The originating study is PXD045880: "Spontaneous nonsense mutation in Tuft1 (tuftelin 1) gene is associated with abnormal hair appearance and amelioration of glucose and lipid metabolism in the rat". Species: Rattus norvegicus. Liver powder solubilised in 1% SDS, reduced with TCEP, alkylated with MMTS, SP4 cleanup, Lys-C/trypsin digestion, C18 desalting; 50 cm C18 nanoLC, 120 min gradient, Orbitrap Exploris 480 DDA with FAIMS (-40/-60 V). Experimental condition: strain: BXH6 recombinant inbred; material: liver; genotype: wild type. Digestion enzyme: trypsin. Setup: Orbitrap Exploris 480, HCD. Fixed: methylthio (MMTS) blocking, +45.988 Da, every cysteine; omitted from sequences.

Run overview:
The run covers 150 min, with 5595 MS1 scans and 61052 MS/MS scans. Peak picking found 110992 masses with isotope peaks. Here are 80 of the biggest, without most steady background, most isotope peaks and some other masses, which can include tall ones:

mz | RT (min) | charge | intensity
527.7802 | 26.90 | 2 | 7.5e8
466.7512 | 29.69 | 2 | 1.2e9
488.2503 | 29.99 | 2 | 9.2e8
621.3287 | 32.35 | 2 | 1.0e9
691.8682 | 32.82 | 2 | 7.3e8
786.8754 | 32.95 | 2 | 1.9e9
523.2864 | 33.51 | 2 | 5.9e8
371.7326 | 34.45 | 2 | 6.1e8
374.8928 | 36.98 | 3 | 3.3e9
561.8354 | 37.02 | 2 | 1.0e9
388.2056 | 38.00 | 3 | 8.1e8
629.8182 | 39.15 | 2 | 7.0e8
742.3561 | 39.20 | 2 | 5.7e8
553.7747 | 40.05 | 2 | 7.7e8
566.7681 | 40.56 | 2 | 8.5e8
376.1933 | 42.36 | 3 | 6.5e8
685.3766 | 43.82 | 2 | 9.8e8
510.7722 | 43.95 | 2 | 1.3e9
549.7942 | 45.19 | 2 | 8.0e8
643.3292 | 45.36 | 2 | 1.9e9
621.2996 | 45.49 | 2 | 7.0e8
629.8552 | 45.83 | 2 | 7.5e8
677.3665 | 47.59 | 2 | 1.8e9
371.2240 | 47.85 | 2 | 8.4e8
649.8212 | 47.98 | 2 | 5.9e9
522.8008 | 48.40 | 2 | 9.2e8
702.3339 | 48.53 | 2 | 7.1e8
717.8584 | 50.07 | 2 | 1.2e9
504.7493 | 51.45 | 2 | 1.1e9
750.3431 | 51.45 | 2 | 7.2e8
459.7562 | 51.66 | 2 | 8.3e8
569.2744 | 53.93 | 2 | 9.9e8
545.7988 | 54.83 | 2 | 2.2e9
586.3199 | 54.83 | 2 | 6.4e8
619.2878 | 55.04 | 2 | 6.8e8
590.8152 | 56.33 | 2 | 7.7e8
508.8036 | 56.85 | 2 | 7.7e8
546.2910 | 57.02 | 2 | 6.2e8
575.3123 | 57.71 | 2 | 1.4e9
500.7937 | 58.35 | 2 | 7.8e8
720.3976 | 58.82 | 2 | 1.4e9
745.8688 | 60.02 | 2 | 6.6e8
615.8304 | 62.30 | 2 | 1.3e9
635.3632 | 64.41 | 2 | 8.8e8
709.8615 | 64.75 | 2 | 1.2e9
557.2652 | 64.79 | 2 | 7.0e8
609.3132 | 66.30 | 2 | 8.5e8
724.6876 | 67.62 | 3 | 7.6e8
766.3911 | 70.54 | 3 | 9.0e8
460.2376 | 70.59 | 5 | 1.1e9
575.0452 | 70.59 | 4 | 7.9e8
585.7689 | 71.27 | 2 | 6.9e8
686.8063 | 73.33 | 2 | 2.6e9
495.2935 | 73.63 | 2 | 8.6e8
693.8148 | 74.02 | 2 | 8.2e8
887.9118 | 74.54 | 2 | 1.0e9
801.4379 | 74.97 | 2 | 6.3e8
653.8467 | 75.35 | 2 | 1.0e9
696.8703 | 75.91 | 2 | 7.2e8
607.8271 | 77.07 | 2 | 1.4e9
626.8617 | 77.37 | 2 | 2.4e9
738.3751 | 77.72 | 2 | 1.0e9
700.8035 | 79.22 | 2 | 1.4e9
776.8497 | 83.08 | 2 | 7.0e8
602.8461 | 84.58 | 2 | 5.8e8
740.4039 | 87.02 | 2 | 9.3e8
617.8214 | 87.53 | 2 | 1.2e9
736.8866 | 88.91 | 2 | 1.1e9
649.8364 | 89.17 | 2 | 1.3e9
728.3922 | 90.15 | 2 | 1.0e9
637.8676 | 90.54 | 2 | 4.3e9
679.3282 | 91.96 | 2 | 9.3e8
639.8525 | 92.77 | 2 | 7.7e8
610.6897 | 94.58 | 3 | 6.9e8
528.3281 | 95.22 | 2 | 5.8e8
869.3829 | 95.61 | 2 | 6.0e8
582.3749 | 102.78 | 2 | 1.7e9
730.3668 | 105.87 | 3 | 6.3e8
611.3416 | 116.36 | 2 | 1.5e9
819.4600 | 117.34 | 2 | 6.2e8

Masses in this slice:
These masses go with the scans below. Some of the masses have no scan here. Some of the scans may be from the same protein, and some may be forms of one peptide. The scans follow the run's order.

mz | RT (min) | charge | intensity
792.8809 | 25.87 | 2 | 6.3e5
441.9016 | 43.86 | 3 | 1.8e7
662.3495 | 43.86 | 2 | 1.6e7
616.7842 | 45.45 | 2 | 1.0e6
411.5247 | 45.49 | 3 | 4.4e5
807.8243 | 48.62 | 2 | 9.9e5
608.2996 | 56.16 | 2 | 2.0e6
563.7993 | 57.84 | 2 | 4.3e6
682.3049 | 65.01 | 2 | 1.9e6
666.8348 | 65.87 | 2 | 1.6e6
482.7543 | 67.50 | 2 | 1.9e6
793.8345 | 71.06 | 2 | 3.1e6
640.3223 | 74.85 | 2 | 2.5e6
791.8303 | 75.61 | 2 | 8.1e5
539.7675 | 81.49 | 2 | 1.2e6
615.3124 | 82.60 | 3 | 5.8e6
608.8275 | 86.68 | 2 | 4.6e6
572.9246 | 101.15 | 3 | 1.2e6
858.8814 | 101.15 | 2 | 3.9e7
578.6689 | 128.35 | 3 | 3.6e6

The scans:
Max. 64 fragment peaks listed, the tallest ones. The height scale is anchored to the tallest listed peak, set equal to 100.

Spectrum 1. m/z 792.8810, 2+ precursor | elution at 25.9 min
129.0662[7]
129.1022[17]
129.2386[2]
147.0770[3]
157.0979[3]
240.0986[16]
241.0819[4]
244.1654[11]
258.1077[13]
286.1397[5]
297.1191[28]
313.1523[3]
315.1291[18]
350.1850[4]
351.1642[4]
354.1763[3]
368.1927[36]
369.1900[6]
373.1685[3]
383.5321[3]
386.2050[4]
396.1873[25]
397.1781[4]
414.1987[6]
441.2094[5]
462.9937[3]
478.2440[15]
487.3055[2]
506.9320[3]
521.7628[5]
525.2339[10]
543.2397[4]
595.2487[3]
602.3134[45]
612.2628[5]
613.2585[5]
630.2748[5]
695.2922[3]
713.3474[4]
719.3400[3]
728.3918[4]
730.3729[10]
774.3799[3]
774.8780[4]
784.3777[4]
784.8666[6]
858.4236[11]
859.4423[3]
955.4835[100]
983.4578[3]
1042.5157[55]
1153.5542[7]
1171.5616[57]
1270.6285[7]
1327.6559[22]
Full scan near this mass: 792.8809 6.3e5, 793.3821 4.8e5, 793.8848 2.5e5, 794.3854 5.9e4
Fragment matches:
- 129.0662: int GA
- 129.1022: y1-H2O
- 157.0979: int GV
- 240.0986: b2-H2O
- 241.0819: b2-NH3
- 244.1654: y2
- 258.1077: b2
- 286.1397: int GVE
- 297.1191: b3-H2O
- 313.1523: int QPS
- 315.1291: b3
- 354.1763: int PGAQ
- 373.1685: int GVES
- 386.2050: a4
- 396.1873: b4-H2O
- 414.1987: b4
- 478.2440: y10++
- 521.7628: y11++
- 525.2339: b5-H2O
- 543.2397: b5
- 602.3134: y6
- 612.2628: b6-H2O
- 630.2748: b6
- 713.3474: y7-NH3
- 730.3729: y7
- 858.4236: y9
- 955.4835: y10
- 1042.5157: y11
- 1153.5542: y12-H2O
- 1171.5616: y12
- 1270.6285: y13
- 1327.6559: y14
Match: EQGVESPGAQPSSSPK
Reliability: 99%

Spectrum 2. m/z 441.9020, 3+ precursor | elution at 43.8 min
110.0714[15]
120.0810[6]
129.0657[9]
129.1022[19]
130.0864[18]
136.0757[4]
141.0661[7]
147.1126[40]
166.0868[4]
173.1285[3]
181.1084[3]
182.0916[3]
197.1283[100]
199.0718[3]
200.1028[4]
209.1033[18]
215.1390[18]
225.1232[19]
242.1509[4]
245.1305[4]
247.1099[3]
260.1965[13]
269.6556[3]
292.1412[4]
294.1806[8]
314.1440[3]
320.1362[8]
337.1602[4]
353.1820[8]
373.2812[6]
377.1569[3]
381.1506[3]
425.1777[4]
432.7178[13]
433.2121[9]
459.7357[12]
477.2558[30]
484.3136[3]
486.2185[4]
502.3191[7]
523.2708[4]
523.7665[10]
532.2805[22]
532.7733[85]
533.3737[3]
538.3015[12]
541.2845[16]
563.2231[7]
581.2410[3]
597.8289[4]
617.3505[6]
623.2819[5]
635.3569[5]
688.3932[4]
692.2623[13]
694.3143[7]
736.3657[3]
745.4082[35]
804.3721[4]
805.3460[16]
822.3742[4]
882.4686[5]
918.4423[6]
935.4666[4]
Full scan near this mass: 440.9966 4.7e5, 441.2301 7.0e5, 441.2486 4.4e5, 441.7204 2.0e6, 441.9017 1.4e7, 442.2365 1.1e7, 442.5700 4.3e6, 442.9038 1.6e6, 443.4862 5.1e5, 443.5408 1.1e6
Fragment matches:
- 110.0714: imm(H)
- 129.0657: int GA
- 129.1022: y1-H2O
- 130.0864: y1-NH3
- 147.1126: y1
- 181.1084: int AH-CO
- 200.1028: int QA
- 209.1033: int AH
- 215.1390: a2
- 225.1232: b2-H2O
- 242.1509: int LQ
- 260.1965: y2
- 337.1602: int QAH
- 353.1820: b3-H2O
- 373.2812: y3
- 381.1506: int HGAD
- 477.2558: y9++
- 484.3136: y4-H2O
- 502.3191: y4
- 532.2805: y10-H2O++
- 532.7733: y10-NH3++
- 541.2845: y10++
- 597.8289: y11++
- 617.3505: y5
- 688.3932: y6
- 745.4082: y7
- 805.3460: b8-NH3
- 822.3742: b8
- 882.4686: y8
Match: ELQAHGADELLK
Reliability: 99%

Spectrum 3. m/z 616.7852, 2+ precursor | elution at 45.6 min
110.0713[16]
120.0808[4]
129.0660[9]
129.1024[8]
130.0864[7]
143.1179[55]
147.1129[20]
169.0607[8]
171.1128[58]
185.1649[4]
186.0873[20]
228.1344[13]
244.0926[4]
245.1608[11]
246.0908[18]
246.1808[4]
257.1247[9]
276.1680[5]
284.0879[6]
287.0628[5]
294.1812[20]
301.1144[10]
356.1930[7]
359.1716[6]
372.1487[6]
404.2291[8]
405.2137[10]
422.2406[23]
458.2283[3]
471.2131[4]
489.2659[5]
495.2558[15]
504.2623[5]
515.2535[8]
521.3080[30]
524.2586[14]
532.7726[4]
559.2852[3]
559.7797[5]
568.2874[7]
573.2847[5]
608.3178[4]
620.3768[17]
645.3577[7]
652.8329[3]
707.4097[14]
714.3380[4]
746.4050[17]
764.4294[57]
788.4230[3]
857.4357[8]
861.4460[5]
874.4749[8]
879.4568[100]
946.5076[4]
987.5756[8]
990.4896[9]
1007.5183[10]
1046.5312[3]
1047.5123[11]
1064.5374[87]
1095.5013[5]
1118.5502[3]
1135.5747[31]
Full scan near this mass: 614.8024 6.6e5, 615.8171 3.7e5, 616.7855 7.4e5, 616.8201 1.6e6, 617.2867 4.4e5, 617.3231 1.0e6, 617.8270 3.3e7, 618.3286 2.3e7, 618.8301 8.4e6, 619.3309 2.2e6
Fragment matches:
- 110.0713: imm(H)
- 129.1024: y1-H2O
- 130.0864: y1-NH3
- 147.1129: y1
- 246.1808: y2
- 287.0628: b2
- 489.2659: y4
- 946.5076: y8
- 1095.5013: y9
Match: HCNMVLENVK
Reliability: 90%

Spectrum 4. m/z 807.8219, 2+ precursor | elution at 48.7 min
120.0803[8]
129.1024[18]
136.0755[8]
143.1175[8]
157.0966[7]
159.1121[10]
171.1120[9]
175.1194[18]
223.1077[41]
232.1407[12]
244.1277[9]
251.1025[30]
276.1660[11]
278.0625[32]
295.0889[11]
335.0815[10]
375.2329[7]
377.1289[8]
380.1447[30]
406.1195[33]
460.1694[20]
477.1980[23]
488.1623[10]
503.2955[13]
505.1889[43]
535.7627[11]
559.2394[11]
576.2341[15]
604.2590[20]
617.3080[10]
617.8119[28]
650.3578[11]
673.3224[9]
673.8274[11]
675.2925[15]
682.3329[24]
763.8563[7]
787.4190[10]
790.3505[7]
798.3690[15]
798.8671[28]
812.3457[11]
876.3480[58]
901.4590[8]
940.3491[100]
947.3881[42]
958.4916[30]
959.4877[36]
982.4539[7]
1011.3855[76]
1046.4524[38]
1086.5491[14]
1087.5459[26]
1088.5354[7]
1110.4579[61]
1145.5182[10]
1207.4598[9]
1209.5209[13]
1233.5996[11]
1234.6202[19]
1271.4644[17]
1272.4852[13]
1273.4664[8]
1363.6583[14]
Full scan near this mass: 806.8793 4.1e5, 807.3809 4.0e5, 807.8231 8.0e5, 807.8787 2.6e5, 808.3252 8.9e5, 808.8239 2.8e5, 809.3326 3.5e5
Fragment matches:
- 175.1194: y1
- 232.1407: y2
- 278.0625: b3
- 335.0815: int GCQ
- 377.1289: int CQV
- 406.1195: b4
- 477.1980: a5
- 488.1623: b5-NH3
- 505.1889: b5
- 604.2590: b6
- 675.2925: b7
- 876.3480: y8-CH4SO
- 940.3491: y8
- 947.3881: y9-CH4SO
- 1011.3855: y9
- 1046.4524: y10-CH4SO
- 1110.4579: y10
- 1145.5182: y11-CH4SO
- 1209.5209: y11
Match: AGCQVVAPSDM(ox)M(ox)DGR
Reliability: 99%

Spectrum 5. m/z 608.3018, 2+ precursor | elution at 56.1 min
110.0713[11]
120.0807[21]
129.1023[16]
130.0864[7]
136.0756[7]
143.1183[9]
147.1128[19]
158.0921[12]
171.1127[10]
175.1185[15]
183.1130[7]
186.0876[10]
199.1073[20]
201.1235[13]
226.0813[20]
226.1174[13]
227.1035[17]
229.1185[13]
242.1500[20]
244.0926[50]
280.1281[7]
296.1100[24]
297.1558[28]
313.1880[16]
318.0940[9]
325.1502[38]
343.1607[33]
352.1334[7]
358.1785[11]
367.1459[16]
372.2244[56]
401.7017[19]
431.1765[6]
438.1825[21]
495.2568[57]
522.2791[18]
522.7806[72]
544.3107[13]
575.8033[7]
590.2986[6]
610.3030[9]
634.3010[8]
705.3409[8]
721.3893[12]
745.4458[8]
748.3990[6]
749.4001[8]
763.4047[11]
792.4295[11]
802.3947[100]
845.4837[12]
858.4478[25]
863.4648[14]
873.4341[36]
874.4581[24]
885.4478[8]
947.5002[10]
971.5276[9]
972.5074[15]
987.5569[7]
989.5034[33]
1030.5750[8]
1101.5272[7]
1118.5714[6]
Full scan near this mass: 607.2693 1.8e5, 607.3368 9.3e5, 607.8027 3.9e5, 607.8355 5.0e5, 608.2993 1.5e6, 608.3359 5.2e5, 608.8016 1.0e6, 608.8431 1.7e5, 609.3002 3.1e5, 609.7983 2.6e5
Fragment matches:
- 129.1023: y1-H2O
- 130.0864: y1-NH3
- 147.1128: y1
- 226.0813: b2-H2O
- 244.0926: b2
- 318.0940: int PAC
- 325.1502: b3-H2O
- 343.1607: b3
- 372.2244: y3
- 401.7017: y7++
- 431.1765: int PACL
- 634.3010: y5
- 705.3409: y6
- 802.3947: y7
- 873.4341: y8
- 972.5074: y9
Match: ENVAPACLPQK
Reliability: 99%

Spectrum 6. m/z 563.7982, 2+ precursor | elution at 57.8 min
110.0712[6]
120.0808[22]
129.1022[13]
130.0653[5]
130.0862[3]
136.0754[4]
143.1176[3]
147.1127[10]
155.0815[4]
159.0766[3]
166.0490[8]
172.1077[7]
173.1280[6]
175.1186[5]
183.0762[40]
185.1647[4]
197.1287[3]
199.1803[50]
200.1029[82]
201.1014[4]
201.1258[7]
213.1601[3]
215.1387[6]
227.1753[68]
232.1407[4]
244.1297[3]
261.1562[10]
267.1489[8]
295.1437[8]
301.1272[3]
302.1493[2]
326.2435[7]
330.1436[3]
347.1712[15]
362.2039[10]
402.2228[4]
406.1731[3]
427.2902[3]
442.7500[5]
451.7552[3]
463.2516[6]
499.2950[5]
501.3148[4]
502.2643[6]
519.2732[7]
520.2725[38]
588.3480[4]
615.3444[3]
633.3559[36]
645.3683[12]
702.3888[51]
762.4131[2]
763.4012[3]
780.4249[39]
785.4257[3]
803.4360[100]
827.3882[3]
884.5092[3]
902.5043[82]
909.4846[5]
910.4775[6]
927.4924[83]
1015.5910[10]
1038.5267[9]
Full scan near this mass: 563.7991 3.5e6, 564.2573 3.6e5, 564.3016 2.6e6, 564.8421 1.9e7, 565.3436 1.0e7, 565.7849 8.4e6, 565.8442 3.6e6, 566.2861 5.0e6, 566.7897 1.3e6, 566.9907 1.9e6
Fragment matches:
- 120.0808: imm(F)
- 129.1022: y1-H2O
- 130.0862: y1-NH3
- 147.1127: y1
- 159.0766: int GT
- 172.1077: a2
- 183.0762: b2-NH3
- 200.1029: b2
- 244.1297: y2-NH3
- 261.1562: y2
- 267.1489: int FF-CO
- 295.1437: int FF
- 330.1436: b3-NH3
- 347.1712: b3
- 362.2039: y3
- 463.2516: y4
- 502.2643: y5-H2O
- 519.2732: y9-H2O++
- 520.2725: y5
- 615.3444: y6-H2O
- 633.3559: y6
- 762.4131: y7-H2O
- 763.4012: y7-NH3
- 780.4249: y7
- 909.4846: y8-H2O
- 927.4924: y8
- 1038.5267: y9-NH3
Match: AQFFLGTTNK
Reliability: 99%

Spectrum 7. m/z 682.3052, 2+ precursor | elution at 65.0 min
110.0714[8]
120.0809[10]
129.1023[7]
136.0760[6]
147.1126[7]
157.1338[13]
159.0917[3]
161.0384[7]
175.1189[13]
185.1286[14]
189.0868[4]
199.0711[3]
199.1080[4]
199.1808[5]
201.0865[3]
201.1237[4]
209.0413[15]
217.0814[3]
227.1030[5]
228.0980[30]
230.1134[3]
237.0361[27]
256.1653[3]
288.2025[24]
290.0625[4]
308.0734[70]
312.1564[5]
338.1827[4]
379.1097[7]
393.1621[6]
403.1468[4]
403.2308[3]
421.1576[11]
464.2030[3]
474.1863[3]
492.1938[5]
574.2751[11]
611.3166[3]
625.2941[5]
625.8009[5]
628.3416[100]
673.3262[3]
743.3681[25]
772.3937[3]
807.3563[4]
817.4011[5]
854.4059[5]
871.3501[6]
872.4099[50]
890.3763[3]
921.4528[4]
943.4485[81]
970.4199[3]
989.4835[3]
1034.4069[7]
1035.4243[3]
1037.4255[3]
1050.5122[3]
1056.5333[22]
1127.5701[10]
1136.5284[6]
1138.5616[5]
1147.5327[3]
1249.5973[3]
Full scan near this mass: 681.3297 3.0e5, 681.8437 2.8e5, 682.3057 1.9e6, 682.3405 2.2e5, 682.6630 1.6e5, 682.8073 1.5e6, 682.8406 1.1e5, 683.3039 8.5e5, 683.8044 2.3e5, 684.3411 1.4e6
Fragment matches:
- 157.1338: int AL-CO
- 175.1189: y1
- 185.1286: int AL
- 201.0865: int AE
- 209.0413: a2
- 237.0361: b2
- 256.1653: int ALA
- 288.2025: y2
- 290.0625: b3-H2O
- 308.0734: b3
- 393.1621: a4
- 403.1468: b4-H2O
- 403.2308: y3
- 421.1576: b4
- 464.2030: a5
- 474.1863: b5-H2O
- 492.1938: b5
- 611.3166: y5-NH3
- 628.3416: y5
- 743.3681: y6
- 854.4059: y7-H2O
- 872.4099: y7
- 943.4485: y8
- 1056.5333: y9
- 1127.5701: y10
Match: SCALAEDPQDLR
Reliability: 99%

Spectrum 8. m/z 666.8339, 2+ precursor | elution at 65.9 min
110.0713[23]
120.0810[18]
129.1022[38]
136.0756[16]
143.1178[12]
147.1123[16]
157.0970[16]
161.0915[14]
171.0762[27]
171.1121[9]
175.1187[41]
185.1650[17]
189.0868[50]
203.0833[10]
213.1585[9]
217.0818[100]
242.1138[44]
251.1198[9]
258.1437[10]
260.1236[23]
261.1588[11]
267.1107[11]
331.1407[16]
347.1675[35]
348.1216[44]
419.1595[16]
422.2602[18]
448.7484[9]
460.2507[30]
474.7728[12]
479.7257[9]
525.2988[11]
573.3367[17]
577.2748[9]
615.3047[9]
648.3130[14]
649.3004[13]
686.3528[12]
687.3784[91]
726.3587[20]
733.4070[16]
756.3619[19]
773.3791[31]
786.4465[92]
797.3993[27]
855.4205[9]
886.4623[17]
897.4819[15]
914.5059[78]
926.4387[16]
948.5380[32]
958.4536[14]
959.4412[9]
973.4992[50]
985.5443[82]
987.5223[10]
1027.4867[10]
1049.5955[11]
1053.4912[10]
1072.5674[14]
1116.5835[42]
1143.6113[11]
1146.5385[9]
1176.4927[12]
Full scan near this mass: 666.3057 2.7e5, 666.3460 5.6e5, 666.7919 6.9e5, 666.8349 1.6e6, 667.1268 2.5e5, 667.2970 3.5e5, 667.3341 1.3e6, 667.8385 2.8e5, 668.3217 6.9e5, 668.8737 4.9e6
Fragment matches:
- 143.1178: int LG-CO
- 171.1121: int LG
- 175.1187: y1
- 189.0868: a2
- 203.0833: int MA
- 217.0818: b2
- 331.1407: int MAQ
- 347.1675: y3
- 348.1216: b3
- 419.1595: b4
- 448.7484: y8-H2O++
- 460.2507: y4
- 573.3367: y5
- 687.3784: y6
- 786.4465: y7
- 897.4819: y8-NH3
- 914.5059: y8
- 985.5443: y9
- 1116.5835: y10
Match: SEMAQVNLLGDR
Reliability: 99%

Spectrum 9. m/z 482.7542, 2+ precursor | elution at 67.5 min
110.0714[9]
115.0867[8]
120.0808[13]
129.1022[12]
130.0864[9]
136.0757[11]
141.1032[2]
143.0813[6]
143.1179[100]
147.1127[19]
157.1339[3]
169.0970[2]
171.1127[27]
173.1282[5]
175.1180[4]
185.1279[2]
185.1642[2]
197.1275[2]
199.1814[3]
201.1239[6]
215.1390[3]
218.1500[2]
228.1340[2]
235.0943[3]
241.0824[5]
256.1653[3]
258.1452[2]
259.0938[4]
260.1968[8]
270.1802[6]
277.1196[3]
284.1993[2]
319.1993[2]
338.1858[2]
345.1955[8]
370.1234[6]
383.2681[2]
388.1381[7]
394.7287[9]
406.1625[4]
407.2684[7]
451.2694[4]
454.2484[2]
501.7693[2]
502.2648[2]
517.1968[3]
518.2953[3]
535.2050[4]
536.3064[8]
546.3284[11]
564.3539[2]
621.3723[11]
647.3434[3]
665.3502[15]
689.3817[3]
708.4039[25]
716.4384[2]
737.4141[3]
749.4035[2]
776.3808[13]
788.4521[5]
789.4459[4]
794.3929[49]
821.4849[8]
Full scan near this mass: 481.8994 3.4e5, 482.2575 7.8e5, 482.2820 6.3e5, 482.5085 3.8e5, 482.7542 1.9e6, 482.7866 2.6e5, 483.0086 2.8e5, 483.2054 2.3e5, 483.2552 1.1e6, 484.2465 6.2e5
Fragment matches:
- 120.0808: imm(F)
- 129.1022: y1-H2O
- 130.0864: y1-NH3
- 143.1179: a2
- 147.1127: y1
- 171.1127: b2
- 241.0824: int EE-H2O
- 259.0938: int EE
- 260.1968: y2
- 277.1196: int EF
- 370.1234: int EEE-H2O
- 388.1381: int EEE
- 406.1625: int EEF
- 407.2684: y3
- 518.2953: y4-H2O
- 535.2050: int EEEF
- 536.3064: y4
- 647.3434: y5-H2O
- 665.3502: y5
- 776.3808: y6-H2O
- 794.3929: y6
Match: GLEEEFLK
Reliability: 99%

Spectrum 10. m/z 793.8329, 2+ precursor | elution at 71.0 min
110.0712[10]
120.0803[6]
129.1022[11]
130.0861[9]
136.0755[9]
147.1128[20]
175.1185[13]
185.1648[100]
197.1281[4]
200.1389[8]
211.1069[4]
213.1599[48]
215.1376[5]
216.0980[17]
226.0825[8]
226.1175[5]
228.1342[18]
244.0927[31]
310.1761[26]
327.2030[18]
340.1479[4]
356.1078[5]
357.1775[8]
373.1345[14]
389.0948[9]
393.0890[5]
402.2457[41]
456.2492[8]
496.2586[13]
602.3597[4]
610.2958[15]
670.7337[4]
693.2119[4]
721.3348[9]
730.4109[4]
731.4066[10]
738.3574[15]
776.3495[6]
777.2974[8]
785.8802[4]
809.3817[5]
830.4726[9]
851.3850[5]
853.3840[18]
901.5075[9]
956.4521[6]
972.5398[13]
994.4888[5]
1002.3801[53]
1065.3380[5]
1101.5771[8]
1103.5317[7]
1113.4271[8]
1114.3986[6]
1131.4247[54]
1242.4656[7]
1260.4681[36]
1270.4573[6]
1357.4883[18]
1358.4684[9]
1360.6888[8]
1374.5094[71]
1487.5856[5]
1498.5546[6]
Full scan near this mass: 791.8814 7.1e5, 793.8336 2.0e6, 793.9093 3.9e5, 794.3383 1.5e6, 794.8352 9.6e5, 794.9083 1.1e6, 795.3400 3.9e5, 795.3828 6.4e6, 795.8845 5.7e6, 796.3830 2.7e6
Fragment matches:
- 129.1022: y1-H2O
- 130.0861: y1-NH3
- 136.0755: imm(Y)
- 147.1128: y1
- 185.1648: a2
- 200.1389: int LN-CO
- 213.1599: b2
- 216.0980: int NE-CO
- 226.0825: int NE-H2O
- 228.1342: int LN
- 244.0927: int NE
- 310.1761: y2
- 327.2030: b3
- 357.1775: int LNE
- 373.1345: int NEE
- 393.0890: int CDQ
- 456.2492: b4
- 496.2586: y3
- 610.2958: y4
- 721.3348: y5-NH3
- 738.3574: y5
- 853.3840: y6
- 1002.3801: y7
- 1114.3986: y8-NH3
- 1131.4247: y8
- 1242.4656: y9-H2O
- 1260.4681: y9
- 1357.4883: y10-NH3
- 1374.5094: y10
- 1487.5856: y11
Match: VLNEECDQNWYK
Reliability: 99%

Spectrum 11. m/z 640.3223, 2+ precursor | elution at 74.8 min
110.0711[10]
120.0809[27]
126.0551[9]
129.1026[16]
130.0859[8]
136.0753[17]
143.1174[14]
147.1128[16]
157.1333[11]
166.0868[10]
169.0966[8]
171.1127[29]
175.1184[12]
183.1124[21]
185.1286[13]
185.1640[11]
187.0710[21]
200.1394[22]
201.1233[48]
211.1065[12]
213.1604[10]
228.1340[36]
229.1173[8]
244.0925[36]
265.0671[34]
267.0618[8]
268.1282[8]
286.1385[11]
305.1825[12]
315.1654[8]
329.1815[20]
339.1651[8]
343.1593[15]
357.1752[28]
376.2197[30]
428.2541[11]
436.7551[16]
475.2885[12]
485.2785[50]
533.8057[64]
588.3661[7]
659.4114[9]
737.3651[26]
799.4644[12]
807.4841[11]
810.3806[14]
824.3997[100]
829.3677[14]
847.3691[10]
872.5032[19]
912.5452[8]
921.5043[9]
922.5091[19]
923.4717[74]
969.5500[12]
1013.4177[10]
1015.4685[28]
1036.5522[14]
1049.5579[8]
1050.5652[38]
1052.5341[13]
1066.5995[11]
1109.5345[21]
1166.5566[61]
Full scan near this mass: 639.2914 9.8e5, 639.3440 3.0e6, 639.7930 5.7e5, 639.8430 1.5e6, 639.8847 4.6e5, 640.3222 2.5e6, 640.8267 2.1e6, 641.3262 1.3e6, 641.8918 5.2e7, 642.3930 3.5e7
Fragment matches:
- 129.1026: y1-H2O
- 130.0859: y1-NH3
- 143.1174: a2
- 147.1128: y1
- 171.1127: b2
- 200.1394: a3
- 228.1340: b3
- 244.0925: int GGE
- 305.1825: y3
- 329.1815: a4
- 339.1651: b4-H2O
- 343.1593: int GGEV
- 357.1752: b4
- 376.2197: y4
- 475.2885: y5
- 588.3661: y6
- 737.3651: y7
- 824.3997: y8
- 923.4717: y9
- 1109.5345: y11
- 1166.5566: y12
Match: LGGEVSCLVAGTK
Reliability: 99%
Probable second peptide in the scan: EVGADFTIQVAK, 2+, precursor 639.34. Ions: b2 229.1173, b3 286.1385, y6 659.4114, y8 921.5043, y10 1049.5579

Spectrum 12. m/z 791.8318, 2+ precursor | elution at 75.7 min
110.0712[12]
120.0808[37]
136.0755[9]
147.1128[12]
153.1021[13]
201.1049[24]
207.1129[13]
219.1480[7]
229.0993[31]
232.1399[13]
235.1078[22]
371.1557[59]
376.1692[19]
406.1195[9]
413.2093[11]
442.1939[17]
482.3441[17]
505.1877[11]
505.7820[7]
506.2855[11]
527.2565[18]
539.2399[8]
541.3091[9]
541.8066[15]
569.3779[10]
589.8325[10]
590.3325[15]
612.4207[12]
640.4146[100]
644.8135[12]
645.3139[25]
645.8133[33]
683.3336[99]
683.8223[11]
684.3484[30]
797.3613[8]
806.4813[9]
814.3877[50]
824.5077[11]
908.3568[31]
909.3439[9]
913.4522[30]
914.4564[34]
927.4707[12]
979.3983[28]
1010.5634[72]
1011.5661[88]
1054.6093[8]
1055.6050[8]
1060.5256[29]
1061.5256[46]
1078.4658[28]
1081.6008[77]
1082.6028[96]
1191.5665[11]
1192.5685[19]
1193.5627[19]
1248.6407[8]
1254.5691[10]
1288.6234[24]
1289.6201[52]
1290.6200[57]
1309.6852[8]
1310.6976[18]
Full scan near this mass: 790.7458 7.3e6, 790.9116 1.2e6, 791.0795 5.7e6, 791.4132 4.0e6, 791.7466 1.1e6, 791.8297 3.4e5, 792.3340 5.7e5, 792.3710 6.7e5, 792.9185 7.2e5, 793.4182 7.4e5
Relative to scan 4, the neutral mass is about 31.98 Da lighter. Recurring here: scan 4's b4, b5 and y2. Shifted by that mass: scan 4's y8 to 908.3568, y9 to 979.3983, y10 to 1078.4658.
Fragment matches:
- 232.1399: y2
- 406.1195: b4
- 505.1877: b5
- 908.3568: y8
- 979.3983: y9
- 1078.4658: y10
Match: AGCQVVAPSDMMDGR
Reliability: 90%

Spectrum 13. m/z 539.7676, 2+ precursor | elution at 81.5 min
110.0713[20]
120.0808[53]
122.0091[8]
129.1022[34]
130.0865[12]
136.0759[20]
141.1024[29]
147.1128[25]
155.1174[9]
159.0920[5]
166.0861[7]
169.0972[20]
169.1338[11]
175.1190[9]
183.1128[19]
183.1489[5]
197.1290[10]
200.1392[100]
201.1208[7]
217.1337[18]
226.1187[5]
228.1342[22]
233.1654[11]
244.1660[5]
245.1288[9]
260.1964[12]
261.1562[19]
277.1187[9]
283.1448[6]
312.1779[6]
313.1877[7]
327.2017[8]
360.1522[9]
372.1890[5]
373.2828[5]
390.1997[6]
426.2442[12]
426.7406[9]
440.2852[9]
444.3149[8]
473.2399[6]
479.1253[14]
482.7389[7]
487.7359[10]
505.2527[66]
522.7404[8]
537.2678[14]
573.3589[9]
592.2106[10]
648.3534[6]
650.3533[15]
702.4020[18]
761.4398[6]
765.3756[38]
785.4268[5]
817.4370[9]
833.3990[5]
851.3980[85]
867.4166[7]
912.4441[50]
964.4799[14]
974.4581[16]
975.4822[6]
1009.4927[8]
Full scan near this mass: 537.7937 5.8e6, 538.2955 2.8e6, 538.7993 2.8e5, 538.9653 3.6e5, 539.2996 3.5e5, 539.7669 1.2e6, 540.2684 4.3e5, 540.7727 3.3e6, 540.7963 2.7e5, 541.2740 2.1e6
Fragment matches:
- 129.1022: y1-H2O
- 130.0865: y1-NH3
- 147.1128: y1
- 200.1392: a2
- 228.1342: b2
- 260.1964: y2
- 373.2828: y3
- 444.3149: y4
- 479.1253: int CEEA
- 482.7389: y8++
- 573.3589: y5
- 702.4020: y6
- 851.3980: y7
- 964.4799: y8
Match: NLCEEALLK
Reliability: 99%

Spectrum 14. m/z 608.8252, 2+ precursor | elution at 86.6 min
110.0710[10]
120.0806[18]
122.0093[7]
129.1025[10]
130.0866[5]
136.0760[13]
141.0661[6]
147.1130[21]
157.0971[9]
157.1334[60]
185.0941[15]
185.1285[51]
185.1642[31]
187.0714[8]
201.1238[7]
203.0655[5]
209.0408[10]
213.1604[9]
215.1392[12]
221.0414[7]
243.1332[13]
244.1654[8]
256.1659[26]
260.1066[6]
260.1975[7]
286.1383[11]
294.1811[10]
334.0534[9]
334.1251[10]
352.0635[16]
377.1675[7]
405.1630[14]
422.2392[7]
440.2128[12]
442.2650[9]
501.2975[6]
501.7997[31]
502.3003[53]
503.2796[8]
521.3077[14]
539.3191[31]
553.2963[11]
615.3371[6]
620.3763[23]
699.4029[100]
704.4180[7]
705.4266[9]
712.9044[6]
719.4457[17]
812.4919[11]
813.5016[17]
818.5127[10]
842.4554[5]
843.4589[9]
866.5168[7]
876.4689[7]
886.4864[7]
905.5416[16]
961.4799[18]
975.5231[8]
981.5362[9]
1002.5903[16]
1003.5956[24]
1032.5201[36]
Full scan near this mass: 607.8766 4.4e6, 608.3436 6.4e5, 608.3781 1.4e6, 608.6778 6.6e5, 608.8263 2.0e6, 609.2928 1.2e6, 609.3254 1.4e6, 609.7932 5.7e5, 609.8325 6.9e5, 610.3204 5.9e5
Fragment matches:
- 129.1025: y1-H2O
- 130.0866: y1-NH3
- 147.1130: y1
- 157.1334: a2
- 185.1285: b2
- 256.1659: b3
- 260.1975: y2
- 334.1251: int LAC
- 377.1675: a4
- 405.1630: b4
- 440.2128: int PVNE
- 503.2796: y4
- 553.2963: int PVNEL
- 699.4029: y6
- 812.4919: y7
- 961.4799: y8
- 1032.5201: y9
Match: ALACIPVNELK
Reliability: 99%

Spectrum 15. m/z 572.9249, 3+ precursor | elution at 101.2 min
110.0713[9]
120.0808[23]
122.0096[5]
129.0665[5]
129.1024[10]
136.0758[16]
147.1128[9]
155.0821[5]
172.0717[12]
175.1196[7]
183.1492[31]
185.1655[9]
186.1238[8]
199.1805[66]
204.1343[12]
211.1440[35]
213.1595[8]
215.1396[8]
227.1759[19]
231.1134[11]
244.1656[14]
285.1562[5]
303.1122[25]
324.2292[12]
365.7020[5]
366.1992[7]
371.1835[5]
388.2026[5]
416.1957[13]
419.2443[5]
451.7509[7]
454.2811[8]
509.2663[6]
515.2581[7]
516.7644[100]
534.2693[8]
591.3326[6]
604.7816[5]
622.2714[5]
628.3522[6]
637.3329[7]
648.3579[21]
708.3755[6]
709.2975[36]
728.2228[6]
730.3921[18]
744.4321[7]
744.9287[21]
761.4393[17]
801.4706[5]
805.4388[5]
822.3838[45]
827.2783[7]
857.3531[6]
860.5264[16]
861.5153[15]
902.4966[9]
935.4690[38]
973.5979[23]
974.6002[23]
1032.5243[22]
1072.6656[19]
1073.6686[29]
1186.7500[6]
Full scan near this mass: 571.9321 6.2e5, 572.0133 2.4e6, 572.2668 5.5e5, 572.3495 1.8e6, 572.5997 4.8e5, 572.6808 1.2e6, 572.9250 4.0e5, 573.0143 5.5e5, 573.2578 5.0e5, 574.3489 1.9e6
Fragment matches:
- 110.0713: imm(H)
- 120.0808: imm(F)
- 129.1024: y1-H2O
- 136.0758: imm(Y)
- 147.1128: y1
- 186.1238: y2-H2O
- 204.1343: y2
- 231.1134: a2
- 509.2663: y5
- 604.7816: y12++
- 637.3329: y7
- 708.3755: y8
- 857.3531: y9
Match: (pyro)-QFSYTHICAGASAFGK
Reliability: 90%
Probable second peptide in the scan: LLGNMIVIVLGHHLGK, 3+, precursor 572.01. Ions: b2 227.1759, y5 591.3326, y6 648.3579, y7 761.4393, y9 973.5979, y10 1072.6656

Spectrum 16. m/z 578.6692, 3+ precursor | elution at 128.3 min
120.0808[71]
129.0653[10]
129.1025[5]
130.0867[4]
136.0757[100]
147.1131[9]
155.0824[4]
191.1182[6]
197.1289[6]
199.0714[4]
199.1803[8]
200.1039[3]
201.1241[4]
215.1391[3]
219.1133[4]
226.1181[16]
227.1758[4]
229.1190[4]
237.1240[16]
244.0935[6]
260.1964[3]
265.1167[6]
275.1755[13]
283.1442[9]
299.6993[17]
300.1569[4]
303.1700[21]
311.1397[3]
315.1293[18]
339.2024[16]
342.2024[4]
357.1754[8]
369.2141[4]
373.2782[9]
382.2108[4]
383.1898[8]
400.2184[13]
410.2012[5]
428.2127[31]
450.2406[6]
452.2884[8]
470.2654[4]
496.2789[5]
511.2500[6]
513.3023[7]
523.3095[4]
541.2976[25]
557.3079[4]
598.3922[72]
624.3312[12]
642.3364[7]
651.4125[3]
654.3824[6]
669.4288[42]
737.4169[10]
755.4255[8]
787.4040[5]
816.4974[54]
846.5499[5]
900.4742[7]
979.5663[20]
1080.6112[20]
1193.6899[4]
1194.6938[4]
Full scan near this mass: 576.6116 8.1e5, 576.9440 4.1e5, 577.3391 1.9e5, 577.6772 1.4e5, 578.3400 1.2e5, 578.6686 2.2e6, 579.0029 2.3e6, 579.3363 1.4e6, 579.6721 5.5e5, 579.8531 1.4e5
Fragment matches:
- 120.0808: imm(F)
- 129.0653: b2
- 129.1025: y1-H2O
- 130.0867: y1-NH3
- 136.0757: imm(Y)
- 147.1131: y1
- 191.1182: int FA-CO
- 197.1289: int IT-H2O
- 199.1803: int II-CO
- 200.1039: b3
- 201.1241: int DI-CO
- 215.1391: int IT
- 219.1133: int FA
- 226.1181: int PQ
- 227.1758: int II
- 229.1190: int DI
- 237.1240: int TY-CO
- 244.0935: int GAD
- 260.1964: y2
- 265.1167: int TY
- 283.1442: int YF-CO
- 299.6993: y5++
- 300.1569: int ADI
- 311.1397: int YF
- 315.1293: b4
- 339.2024: int PQL
- 342.2024: int DII
- 357.1754: int GADI
- 373.2782: y3
- 400.2184: a5
- 410.2012: b5-H2O
- 428.2127: b5
- 452.2884: int PQLL
- 513.3023: a6
- 541.2976: b6
- 598.3922: y5
- 654.3824: b7
- 669.4288: y6
- 737.4169: b8-H2O
- 755.4255: b8
- 816.4974: y7
- 900.4742: b9-H2O
- 979.5663: y8
- 1080.6112: y9
- 1193.6899: y10
- 1194.6938: y10 isotope
Match: AGADIIITYFAPQLLK
Reliability: 99%

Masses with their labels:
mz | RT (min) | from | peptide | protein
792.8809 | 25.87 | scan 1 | EQGVESPGAQPSSSPK | Txlna
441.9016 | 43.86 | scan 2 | ELQAHGADELLK | Arpc2
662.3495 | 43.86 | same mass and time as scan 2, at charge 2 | ELQAHGADELLK | Arpc2
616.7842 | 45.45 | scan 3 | HCNMVLENVK | Snrpd2
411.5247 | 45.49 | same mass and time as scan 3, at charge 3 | HCNMVLENVK | Snrpd2
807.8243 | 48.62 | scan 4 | AGCQVVAPSDM(ox)M(ox)DGR | Alad
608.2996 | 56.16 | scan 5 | ENVAPACLPQK | F10
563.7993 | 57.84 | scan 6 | AQFFLGTTNK | Armc1
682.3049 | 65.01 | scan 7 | SCALAEDPQDLR | Ccar1
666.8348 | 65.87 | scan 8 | SEMAQVNLLGDR | Ngly1
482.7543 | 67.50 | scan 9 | GLEEEFLK | Tdo2
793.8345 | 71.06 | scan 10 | VLNEECDQNWYK | Grb2
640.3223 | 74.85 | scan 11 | LGGEVSCLVAGTK | Etfa
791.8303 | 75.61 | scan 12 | AGCQVVAPSDMMDGR | Alad
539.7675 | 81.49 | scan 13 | NLCEEALLK | Armc1
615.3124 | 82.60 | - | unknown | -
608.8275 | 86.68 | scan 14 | ALACIPVNELK | Ngly1
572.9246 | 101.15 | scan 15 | (pyro)-QFSYTHICAGASAFGK | Etfa
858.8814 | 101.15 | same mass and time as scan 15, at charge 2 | (pyro)-QFSYTHICAGASAFGK | Etfa
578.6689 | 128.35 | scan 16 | AGADIIITYFAPQLLK | Alad

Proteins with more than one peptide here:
- Scans 4, 12 and 16: 2 peptides of Delta-aminolevulinic acid dehydratase (Alad, P06214). These scans cover residues 160-174 and 310-325 of its 330 residues.
- Scans 6 and 13: 2 peptides of Armadillo repeat-containing protein 1 (Armc1, A0A9K3Y717). These scans cover residues 131-140 and 159-167 of its 282 residues.
- Scans 8 and 14: 2 peptides of Peptide-N(4)-(N-acetyl-beta-glucosaminyl)asparagine amidase (Ngly1, Q5XI55). These scans cover residues 191-201 and 584-595 of its 651 residues.
- Scans 11 and 15: 2 peptides of Electron transfer flavoprotein subunit alpha, mitochondrial (Etfa, P13803). These scans cover residues 47-59 and 102-117 of its 333 residues.